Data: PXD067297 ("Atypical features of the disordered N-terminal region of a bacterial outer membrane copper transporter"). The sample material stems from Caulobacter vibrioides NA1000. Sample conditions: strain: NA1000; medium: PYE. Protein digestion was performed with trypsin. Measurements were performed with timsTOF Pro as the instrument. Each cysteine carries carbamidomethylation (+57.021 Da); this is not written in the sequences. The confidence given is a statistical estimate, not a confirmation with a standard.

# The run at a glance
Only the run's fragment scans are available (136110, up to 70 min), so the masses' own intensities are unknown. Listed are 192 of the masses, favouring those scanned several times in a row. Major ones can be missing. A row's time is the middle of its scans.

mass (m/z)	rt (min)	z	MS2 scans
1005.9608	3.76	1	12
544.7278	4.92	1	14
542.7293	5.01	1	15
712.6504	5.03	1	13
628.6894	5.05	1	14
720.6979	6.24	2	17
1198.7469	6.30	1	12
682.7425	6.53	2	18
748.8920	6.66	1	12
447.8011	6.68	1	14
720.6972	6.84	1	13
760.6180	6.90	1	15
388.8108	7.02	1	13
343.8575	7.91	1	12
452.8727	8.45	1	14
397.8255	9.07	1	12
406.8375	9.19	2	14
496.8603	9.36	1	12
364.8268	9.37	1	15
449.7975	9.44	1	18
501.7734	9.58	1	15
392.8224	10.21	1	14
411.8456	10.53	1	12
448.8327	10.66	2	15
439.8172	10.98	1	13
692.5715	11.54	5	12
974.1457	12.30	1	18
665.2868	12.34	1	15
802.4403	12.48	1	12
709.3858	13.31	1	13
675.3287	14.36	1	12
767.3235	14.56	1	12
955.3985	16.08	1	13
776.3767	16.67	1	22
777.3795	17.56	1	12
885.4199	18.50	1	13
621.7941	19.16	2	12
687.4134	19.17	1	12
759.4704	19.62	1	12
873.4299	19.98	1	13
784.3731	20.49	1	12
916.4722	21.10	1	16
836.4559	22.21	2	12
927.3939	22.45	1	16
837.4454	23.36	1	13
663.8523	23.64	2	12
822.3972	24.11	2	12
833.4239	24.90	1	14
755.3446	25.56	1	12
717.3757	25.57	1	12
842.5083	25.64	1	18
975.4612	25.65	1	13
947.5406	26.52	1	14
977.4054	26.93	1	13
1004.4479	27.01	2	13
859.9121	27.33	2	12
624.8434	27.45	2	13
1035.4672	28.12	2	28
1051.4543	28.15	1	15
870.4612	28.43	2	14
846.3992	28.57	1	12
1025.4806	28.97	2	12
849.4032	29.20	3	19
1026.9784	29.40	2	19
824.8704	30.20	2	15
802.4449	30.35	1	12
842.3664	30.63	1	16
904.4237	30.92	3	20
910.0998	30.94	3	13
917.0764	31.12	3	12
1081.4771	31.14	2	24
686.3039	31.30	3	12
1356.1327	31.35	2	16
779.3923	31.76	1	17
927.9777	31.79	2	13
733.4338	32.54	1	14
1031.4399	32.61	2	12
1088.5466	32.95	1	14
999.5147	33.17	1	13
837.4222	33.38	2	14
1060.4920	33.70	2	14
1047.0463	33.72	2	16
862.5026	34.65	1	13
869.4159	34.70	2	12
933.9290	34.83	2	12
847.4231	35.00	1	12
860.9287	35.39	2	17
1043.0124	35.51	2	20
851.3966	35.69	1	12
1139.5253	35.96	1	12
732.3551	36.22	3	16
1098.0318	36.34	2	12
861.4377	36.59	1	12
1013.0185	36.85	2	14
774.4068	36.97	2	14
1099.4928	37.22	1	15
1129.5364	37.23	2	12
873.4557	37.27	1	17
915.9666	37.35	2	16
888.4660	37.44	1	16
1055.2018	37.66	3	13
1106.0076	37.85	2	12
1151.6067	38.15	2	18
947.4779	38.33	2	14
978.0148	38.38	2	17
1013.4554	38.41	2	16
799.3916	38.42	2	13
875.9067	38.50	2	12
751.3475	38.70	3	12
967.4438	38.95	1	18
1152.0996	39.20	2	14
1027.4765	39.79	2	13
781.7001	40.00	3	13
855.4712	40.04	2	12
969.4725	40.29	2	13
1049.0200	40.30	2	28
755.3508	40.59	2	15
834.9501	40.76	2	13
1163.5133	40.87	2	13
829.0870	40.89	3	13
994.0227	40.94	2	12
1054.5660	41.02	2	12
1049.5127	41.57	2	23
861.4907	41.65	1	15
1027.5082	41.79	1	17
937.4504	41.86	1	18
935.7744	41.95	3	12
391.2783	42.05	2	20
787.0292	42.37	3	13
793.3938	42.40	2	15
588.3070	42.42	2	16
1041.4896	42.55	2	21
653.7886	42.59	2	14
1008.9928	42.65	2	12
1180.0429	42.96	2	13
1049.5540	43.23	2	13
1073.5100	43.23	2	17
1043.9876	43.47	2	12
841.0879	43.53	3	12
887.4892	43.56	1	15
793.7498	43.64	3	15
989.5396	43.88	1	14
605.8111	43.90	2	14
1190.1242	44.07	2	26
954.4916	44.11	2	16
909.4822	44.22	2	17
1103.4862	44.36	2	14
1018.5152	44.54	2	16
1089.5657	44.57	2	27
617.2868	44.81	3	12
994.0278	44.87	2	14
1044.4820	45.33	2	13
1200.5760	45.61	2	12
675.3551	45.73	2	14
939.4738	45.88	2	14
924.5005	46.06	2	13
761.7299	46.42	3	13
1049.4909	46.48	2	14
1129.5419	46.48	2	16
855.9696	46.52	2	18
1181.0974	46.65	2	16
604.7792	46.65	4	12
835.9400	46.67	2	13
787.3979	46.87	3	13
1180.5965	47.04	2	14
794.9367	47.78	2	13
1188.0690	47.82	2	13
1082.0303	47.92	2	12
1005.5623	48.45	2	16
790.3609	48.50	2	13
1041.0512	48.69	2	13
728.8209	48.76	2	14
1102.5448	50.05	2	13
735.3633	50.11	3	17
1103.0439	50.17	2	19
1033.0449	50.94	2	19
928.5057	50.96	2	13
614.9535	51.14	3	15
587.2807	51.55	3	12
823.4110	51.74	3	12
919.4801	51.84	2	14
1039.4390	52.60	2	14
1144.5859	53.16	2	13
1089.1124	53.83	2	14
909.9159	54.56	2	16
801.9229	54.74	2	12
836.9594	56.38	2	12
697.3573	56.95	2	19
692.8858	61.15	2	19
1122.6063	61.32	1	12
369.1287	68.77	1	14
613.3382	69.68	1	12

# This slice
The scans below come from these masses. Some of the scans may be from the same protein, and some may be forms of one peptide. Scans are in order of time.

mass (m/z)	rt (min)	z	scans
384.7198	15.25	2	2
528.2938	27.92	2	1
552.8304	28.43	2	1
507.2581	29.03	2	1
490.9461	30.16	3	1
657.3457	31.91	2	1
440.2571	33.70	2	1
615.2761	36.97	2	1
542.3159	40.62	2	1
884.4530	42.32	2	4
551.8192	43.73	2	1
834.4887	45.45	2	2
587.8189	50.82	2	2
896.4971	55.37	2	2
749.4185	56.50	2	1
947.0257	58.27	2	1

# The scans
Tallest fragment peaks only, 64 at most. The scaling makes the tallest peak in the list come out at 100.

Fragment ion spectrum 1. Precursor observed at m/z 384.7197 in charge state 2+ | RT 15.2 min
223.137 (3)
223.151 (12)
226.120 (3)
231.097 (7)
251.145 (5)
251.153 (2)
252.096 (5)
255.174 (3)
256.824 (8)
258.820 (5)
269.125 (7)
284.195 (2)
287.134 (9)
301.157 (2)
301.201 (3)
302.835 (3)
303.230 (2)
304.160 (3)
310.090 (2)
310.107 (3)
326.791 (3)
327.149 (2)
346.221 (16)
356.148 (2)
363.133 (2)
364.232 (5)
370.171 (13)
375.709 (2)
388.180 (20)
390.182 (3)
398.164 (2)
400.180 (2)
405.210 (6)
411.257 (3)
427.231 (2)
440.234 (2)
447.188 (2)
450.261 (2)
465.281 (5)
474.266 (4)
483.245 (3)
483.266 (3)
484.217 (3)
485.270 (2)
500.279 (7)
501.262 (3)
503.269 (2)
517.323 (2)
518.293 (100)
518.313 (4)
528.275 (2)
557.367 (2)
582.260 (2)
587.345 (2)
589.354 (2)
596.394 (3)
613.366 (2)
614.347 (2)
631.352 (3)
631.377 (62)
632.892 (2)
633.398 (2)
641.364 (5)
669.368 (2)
ID: HLIKGSN (confidence 70%)
Peak labels: y4 405.21 | y5 518.29 | y6 631.38 | b2 251.15 | b3 364.23 | y4-NH3 388.18 | y5-H2O 500.28 | y5-NH3 501.26 | y6-H2O 613.37 | y6-NH3 614.35 | b3-H2O 346.22 | a2 223.15

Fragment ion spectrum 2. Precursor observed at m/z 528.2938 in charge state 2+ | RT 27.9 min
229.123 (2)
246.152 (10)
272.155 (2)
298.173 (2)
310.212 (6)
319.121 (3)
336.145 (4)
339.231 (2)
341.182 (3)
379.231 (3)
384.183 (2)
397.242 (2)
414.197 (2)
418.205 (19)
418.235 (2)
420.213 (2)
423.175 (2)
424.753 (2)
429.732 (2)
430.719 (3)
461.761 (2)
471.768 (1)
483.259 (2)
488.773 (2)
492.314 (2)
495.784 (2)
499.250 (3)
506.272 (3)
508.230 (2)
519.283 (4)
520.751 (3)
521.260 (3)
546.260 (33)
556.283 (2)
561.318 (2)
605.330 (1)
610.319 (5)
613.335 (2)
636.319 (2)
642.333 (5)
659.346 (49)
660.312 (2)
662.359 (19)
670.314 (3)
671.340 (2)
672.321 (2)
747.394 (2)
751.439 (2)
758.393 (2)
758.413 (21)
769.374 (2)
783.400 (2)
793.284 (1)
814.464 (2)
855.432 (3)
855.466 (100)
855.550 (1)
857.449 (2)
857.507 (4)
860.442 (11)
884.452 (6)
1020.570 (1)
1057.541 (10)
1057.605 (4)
ID: SLPVLQGDAR (confidence 99%)
Peak labels: y2 246.15 | y4 418.21 | y5 546.26 | y6 659.35 | y7 758.41 | y8 855.47 | b3 298.17 | b4 397.24 | b4-H2O 379.23 | b5-H2O 492.31 | precursor-H2O 2+ 519.28 | int. LPV 310.21 | int. LQGD 414.20 | int. PVLQGD 610.32

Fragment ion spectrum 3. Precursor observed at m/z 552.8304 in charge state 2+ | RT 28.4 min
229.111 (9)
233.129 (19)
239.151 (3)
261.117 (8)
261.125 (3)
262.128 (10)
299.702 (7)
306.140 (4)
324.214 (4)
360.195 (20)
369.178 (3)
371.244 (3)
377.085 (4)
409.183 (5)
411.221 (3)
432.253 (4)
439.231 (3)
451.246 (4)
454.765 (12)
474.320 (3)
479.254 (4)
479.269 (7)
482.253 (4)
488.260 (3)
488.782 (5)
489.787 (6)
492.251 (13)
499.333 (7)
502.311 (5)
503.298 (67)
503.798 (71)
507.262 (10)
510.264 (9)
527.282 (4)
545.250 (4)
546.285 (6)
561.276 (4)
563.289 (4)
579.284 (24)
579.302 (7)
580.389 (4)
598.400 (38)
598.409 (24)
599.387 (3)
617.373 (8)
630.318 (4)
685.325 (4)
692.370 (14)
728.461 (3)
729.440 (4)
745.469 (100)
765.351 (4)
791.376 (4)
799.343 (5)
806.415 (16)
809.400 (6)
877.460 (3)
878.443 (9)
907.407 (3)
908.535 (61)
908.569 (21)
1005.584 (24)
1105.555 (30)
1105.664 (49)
ID: VPYFVVRPK (confidence 99%)
Peak labels: y4 499.33 | y5 598.40 | y5 2+ 299.70 | y6 745.47 | y7 908.54 | y7 2+ 454.77 | y8 1005.58 | y8 2+ 503.30 | b3 360.20 | b4 507.26 | int. PY-CO 233.13 | int. PY 261.13 | int. FVVR 502.31 | y8 2+ 13C 503.80

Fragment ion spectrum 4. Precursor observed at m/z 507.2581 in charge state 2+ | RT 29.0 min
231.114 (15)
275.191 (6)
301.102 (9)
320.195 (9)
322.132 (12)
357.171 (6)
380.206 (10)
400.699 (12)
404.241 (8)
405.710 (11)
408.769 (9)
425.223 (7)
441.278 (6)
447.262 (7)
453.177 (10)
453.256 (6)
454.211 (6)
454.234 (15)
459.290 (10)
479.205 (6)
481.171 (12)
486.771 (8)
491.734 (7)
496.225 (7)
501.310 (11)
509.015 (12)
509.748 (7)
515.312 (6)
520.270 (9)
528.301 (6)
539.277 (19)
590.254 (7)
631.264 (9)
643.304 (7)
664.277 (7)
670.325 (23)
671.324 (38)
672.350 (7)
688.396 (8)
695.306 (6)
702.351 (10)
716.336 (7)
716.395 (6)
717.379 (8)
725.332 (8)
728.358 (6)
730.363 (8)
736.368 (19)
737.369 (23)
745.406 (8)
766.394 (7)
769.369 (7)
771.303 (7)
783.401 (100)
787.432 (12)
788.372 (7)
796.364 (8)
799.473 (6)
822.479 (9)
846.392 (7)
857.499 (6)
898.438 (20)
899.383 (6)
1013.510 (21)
ID: VMIMSYAAK (confidence 99%)
Peak labels: y5 539.28 | y6 670.33 | y7 783.40 | b2 231.11 | b6 725.33 | b7 796.36 | precursor 1013.51 | int. MSYA 453.18

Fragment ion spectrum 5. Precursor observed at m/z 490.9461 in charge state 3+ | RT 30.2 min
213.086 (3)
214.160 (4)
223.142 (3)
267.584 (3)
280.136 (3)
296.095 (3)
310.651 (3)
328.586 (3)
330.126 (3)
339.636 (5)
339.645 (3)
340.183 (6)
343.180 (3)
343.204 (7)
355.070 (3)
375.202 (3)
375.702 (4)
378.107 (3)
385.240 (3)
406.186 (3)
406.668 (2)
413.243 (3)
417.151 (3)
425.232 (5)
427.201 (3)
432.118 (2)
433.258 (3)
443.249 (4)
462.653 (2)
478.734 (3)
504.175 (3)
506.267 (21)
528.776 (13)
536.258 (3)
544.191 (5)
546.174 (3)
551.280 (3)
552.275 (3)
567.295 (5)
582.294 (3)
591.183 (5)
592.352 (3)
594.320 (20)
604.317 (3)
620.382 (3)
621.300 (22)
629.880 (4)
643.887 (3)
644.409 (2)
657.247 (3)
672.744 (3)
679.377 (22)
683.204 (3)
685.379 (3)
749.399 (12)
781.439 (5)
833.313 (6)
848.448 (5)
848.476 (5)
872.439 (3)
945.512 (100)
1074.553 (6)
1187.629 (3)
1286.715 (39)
ID: LAVLEPVKDYPAR (confidence 99%)
Peak labels: y3 343.20 | y4 506.27 | y5 621.30 | y6 749.40 | y6 2+ 375.20 | y7 848.48 | y8 945.51 | y9 1074.55 | y10 1187.63 | y10 2+ 594.32 | y11 1286.72 | y12 2+ 679.38 | y9-H2O 2+ 528.78

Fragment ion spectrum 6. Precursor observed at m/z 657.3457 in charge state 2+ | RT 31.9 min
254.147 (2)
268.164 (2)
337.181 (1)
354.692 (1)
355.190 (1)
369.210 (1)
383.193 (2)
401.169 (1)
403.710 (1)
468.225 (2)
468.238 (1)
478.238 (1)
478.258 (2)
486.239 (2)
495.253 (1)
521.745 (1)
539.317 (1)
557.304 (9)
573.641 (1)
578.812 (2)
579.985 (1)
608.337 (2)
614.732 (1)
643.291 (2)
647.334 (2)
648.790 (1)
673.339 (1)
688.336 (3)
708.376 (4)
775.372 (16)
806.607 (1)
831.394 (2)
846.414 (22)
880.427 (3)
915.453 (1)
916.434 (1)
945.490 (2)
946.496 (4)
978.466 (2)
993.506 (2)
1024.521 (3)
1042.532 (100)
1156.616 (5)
ID: GTIPVASMPGVER (confidence 99%)
Peak labels: y5 557.30 | y6 688.34 | y7 775.37 | y8 846.41 | y9 945.49 | y10 1042.53 | b4 369.21 | b6 539.32 | y10-H2O 1024.52 | b3-H2O 254.15 | b7-H2O 608.34 | int. PVA 268.16 | int. PGVE 383.19 | int. PVASM 486.24

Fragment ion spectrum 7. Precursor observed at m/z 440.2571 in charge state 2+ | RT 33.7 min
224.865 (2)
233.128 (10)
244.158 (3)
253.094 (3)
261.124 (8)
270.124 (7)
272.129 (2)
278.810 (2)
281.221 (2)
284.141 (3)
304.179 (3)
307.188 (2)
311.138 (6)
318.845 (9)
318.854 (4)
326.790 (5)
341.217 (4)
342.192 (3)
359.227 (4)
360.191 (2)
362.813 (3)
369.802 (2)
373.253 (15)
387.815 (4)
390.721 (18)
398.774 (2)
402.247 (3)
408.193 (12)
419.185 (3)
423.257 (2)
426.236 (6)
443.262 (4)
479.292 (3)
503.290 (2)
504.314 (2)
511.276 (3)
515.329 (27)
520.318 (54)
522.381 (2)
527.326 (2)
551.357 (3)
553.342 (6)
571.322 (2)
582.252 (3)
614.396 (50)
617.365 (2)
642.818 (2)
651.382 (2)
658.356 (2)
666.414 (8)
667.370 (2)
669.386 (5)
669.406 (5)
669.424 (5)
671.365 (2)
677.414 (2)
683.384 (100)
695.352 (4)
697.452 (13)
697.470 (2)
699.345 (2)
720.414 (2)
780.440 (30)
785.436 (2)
Relative to scan 3, the neutral mass is about 225.15 Da lighter. Recurring here: that scan's b3. Moved by the same mass, divided by the ion's charge: that scan's y5 to 373.25 (y3 here), y6 to 520.32 (y4 here), y7 to 683.38 (y5 here), y7 2+ to 342.19 (y5 2+ here), y8 to 780.44 (y6 here).
ID: VPYFVVR (confidence 85%)
Peak labels: y3 373.25 | y4 520.32 | y5 683.38 | y5 2+ 342.19 | y6 780.44 | y6 2+ 390.72 | b3 360.19 | y4-NH3 503.29 | int. PY-CO 233.13 | int. PY 261.12 | int. YF 311.14

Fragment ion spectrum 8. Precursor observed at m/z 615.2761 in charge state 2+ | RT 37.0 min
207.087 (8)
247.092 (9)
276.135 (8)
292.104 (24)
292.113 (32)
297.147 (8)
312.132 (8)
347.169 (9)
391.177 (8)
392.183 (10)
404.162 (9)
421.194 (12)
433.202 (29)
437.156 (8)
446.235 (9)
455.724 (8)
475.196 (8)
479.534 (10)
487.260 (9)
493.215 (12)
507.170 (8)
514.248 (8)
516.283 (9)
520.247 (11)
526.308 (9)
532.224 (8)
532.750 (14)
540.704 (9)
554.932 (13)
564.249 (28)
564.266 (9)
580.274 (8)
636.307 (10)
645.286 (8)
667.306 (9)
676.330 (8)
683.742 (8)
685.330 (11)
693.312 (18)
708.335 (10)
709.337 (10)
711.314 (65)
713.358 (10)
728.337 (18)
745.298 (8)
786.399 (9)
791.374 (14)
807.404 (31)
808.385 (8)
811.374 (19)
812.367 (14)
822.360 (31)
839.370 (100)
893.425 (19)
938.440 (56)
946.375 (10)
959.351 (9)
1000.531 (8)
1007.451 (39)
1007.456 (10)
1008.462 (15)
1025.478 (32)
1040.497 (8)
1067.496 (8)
ID: MPTYAFQVSGE (confidence 95%)
Peak labels: y3 292.11 | y4 391.18 | b4 493.22 | b5 564.25 | b6 711.31 | b7 839.37 | b8 938.44 | b9 1025.48 | b3-H2O 312.13 | b4-H2O 475.20 | b6-H2O 693.31 | b7-NH3 822.36 | b9-H2O 1007.46 | b9-NH3 1008.46 | a7 811.37 | int. FQ 276.14 | int. AFQ 347.17 | int. AFQV 446.24 | int. PTYAF 580.27 | int. PTYAFQ 708.34

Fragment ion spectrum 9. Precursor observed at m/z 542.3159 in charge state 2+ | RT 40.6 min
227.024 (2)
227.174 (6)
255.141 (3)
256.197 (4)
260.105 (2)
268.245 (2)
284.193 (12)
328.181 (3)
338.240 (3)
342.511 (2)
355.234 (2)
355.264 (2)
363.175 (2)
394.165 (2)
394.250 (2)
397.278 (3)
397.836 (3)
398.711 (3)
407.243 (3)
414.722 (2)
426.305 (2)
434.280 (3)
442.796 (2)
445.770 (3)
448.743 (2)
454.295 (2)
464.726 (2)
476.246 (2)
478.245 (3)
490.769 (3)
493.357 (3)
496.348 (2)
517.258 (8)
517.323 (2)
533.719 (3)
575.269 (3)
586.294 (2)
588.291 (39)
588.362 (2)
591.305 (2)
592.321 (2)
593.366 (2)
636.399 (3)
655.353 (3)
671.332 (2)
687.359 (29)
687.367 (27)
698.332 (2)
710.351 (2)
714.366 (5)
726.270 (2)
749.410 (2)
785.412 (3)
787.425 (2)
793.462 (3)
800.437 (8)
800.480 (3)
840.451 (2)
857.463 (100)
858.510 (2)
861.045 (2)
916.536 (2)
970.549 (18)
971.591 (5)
ID: ILGLVANMPR (confidence 99%)
Peak labels: y4 517.26 | y5 588.29 | y6 687.36 | y7 800.44 | y8 857.46 | y9 970.55 | b2 227.17 | b3 284.19 | b4 397.28 | b5 496.35 | y2-NH3 255.14 | y8-NH3 840.45 | a3 256.20

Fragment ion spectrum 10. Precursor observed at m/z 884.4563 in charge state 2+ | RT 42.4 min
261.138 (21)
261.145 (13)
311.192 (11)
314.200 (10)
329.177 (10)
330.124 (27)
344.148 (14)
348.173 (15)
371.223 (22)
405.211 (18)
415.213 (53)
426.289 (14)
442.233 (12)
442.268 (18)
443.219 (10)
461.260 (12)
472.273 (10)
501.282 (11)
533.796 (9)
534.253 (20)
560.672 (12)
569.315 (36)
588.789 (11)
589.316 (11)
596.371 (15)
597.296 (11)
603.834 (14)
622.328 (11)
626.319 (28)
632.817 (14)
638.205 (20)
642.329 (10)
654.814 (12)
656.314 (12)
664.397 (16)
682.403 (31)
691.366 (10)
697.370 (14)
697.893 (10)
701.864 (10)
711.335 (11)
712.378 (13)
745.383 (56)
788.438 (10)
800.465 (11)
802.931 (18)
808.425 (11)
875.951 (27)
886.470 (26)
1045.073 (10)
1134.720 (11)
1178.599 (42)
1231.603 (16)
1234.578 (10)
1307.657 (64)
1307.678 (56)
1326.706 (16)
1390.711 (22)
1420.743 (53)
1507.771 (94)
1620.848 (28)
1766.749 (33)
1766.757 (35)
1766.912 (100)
ID: VDDLPRPGETVAGLSLE (confidence 80%)
Peak labels: y2 261.15 | y3 348.17 | y4 461.26 | y6 589.32 | b3 330.12 | b4 443.22 | b13 1307.66 | b14 1420.74 | b15 1507.77 | b16 1620.85 | y13-H2O 1307.68 | b14-H2O 2+ 701.86 | b15-H2O 2+ 745.38 | precursor-NH3 2+ 875.95

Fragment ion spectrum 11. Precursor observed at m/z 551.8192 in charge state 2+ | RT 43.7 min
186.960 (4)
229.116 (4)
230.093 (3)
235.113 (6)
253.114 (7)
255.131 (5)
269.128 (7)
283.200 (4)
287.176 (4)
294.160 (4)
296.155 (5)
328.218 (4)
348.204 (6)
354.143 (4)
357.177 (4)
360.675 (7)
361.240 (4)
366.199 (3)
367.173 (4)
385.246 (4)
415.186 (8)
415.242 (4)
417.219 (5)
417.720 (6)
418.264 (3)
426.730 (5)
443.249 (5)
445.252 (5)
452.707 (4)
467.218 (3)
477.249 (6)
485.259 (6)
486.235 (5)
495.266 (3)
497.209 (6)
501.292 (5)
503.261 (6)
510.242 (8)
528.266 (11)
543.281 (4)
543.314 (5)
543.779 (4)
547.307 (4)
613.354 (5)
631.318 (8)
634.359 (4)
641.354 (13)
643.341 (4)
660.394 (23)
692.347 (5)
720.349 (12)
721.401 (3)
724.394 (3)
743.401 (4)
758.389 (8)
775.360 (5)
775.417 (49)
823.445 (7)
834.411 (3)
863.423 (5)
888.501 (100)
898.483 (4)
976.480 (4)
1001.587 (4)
ID: TILDIDALTK (confidence 99%)
Peak labels: y3 361.24 | y5 547.31 | y6 660.39 | y7 775.42 | y8 888.50 | y9 1001.59 | y9 2+ 501.29 | b3 328.22 | b4 443.25 | y7-NH3 758.39 | b7-H2O 724.39 | precursor-NH3 2+ 543.31 | int. LD 229.12

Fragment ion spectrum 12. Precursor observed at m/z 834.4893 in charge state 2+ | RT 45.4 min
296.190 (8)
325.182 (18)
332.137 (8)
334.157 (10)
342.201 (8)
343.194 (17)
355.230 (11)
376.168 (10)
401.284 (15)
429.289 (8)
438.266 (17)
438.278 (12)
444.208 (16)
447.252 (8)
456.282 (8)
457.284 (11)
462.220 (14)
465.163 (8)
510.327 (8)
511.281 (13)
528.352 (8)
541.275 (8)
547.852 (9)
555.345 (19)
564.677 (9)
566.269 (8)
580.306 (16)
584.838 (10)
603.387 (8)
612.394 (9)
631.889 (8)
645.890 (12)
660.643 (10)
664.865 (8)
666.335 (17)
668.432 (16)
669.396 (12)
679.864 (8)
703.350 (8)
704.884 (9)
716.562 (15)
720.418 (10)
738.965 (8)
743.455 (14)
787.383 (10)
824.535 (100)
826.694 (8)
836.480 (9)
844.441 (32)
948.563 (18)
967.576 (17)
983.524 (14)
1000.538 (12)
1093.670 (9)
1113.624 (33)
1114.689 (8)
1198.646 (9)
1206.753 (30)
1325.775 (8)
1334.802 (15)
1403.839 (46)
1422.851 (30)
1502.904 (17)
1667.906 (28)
ID: AVATLVLRPTALQSVE (confidence 99%)
Peak labels: y3 334.16 | y4 462.22 | y8 844.44 | y9 1000.54 | y10 1113.62 | y12 1325.78 | b4 343.19 | b5 456.28 | b6 555.35 | b7 668.43 | b8 824.54 | b11 1093.67 | b12 1206.75 | b13 1334.80 | y4-H2O 444.21 | y9-NH3 983.52 | b4-H2O 325.18 | b5-H2O 438.27 | b14-H2O 1403.84 | b15-H2O 1502.90

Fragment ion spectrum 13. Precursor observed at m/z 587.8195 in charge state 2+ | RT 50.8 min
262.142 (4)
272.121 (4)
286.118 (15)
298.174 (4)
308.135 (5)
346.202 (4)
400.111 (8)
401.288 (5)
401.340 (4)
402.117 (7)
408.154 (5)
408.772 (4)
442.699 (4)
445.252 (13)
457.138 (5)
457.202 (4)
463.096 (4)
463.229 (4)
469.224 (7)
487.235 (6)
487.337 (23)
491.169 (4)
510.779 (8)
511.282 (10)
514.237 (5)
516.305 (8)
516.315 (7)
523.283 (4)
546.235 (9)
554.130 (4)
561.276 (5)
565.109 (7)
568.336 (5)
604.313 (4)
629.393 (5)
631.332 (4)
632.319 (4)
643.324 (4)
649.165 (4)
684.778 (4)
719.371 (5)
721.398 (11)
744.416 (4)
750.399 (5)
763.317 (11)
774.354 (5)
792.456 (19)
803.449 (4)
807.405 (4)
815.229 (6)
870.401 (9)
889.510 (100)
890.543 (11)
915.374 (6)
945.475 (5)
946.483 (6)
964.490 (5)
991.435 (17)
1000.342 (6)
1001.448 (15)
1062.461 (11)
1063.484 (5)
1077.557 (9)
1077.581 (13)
ID: PGMPYLDILR (confidence 99%)
Peak labels: y3 401.29 | y4 516.32 | y5 629.39 | y6 792.46 | y7 889.51 | y7 2+ 445.25 | y8 2+ 510.78 | y9 1077.58 | b3 286.12 | b5 546.24 | b7 774.35

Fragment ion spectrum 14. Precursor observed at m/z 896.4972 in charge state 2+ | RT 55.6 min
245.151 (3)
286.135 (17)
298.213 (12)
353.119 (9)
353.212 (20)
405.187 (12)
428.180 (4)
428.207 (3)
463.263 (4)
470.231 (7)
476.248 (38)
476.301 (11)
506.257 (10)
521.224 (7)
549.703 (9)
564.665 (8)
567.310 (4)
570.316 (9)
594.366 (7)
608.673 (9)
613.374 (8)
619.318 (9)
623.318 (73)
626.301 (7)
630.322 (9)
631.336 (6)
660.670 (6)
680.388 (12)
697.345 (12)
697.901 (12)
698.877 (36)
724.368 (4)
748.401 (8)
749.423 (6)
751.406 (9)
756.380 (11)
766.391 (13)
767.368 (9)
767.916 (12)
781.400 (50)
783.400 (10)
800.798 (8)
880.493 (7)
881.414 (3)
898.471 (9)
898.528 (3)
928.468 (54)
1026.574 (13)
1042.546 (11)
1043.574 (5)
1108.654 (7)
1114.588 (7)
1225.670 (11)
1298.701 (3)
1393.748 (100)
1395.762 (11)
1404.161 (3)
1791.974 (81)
ID: DLGIPAIAIFPHIDGSR (confidence 90%)
Peak labels: y7 781.40 | y8 928.47 | y11 1225.67 | y13 1393.75 | b3 286.14 | b6 567.31 | b7 680.39 | b11 1108.65 | precursor 1791.97 | int. IAI 298.21

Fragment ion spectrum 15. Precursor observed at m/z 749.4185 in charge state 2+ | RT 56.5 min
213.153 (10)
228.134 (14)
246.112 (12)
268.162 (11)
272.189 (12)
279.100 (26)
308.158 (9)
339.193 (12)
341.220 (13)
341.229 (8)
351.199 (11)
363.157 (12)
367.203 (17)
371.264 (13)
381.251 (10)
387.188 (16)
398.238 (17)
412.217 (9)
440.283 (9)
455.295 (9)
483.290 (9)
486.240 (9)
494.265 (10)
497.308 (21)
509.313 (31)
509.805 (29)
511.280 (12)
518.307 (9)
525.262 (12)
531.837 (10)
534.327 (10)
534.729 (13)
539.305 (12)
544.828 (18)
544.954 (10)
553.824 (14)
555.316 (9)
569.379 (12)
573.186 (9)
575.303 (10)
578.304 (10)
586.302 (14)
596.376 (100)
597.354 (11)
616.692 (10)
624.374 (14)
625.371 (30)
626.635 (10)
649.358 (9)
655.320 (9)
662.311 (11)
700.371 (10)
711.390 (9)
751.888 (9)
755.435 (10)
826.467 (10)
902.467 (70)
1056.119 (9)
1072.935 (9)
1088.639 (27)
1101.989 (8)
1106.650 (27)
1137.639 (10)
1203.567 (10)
ID: IVAGVGVPQLTAIME (confidence 90%)
Peak labels: y2 279.10 | y8 902.47 | b4 341.22 | b5 440.28 | b6 497.31 | b7 596.38 | b12 1106.65 | b12-H2O 1088.64 | int. VAG 228.13 | int. PQLTAI 624.37

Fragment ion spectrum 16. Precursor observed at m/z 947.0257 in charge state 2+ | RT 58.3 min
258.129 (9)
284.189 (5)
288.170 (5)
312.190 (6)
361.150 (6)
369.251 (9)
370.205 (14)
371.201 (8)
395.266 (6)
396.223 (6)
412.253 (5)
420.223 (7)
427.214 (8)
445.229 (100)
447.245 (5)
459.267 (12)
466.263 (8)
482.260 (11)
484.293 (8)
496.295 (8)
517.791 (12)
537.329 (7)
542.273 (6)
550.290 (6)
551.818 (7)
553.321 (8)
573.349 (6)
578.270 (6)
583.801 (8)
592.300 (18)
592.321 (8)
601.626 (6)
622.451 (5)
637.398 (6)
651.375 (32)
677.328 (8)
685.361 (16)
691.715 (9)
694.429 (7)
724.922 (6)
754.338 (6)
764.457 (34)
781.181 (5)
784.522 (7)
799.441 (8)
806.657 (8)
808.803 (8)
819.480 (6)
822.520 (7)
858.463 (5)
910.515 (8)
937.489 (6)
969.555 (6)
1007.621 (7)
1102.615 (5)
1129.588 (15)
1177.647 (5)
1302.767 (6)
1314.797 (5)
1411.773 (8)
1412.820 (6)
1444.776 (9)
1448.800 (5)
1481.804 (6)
ID: ILNAAPALPQGAALFPLTD (confidence 85%)
Peak labels: y4 445.23 | y5 592.30 | y11 1129.59 | y15 1481.80 | b4 412.25 | b7 651.38 | b8 764.46 | b15 1448.80 | y4-H2O 427.21 | b5-NH3 466.26 | int. PLT 312.19 | int. LNAA 370.21 | int. LPQG 396.22

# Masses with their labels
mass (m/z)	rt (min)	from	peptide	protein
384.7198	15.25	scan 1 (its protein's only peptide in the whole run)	HLIKGSN (uncertain)	Phospholipid-lipopolysaccharide ABC transporter (A0A0H3C504), if the peptide is right (rests on one peptide)
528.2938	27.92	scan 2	SLPVLQGDAR	Serine protease, peptidase family S9A (A0A0H3CD87)
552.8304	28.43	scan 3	VPYFVVRPK	Serine protease, peptidase family S9A (A0A0H3CD87)
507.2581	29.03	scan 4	VMIMSYAAK	Delta-aminolevulinic acid dehydratase (A0A0H3C809)
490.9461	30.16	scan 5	LAVLEPVKDYPAR	Transport protein (A0A0H3C5Z9)
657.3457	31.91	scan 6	GTIPVASMPGVER	Delta-aminolevulinic acid dehydratase (A0A0H3C809)
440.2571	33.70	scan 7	VPYFVVR	Serine protease, peptidase family S9A (A0A0H3CD87)
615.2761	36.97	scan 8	MPTYAFQVSGE	Delta-aminolevulinic acid dehydratase (A0A0H3C809)
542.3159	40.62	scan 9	ILGLVANMPR	Transport protein (A0A0H3C5Z9)
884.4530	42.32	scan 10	VDDLPRPGETVAGLSLE (uncertain)	rbsK, if the peptide is right
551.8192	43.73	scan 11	TILDIDALTK	Serine protease, peptidase family S9A (A0A0H3CD87)
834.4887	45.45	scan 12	AVATLVLRPTALQSVE	Serine protease, peptidase family S9A (A0A0H3CD87)
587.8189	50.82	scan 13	PGMPYLDILR	Delta-aminolevulinic acid dehydratase (A0A0H3C809)
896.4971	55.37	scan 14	DLGIPAIAIFPHIDGSR	Delta-aminolevulinic acid dehydratase (A0A0H3C809)
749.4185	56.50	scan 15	IVAGVGVPQLTAIME	guaB
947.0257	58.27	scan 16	ILNAAPALPQGAALFPLTD	rbsK

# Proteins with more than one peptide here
- Scans 2, 3, 7, 11 and 12: 5 peptides of Serine protease, peptidase family S9A (CCNA_03802, A0A0H3CD87). These scans cover residues 71-80, 140-149, 349-364 and 473-481 of its 718 residues.
- Scans 4, 6, 8, 13 and 14: 5 peptides of Delta-aminolevulinic acid dehydratase (CCNA_01409, A0A0H3C809). These scans cover residues 48-60, 75-91, 194-202, 259-268 and 276-286 of its 334 residues.
- Scans 5 and 9: 2 peptides of Transport protein (CCNA_00494, A0A0H3C5Z9). These scans cover residues 10-19 and 109-121 of its 153 residues.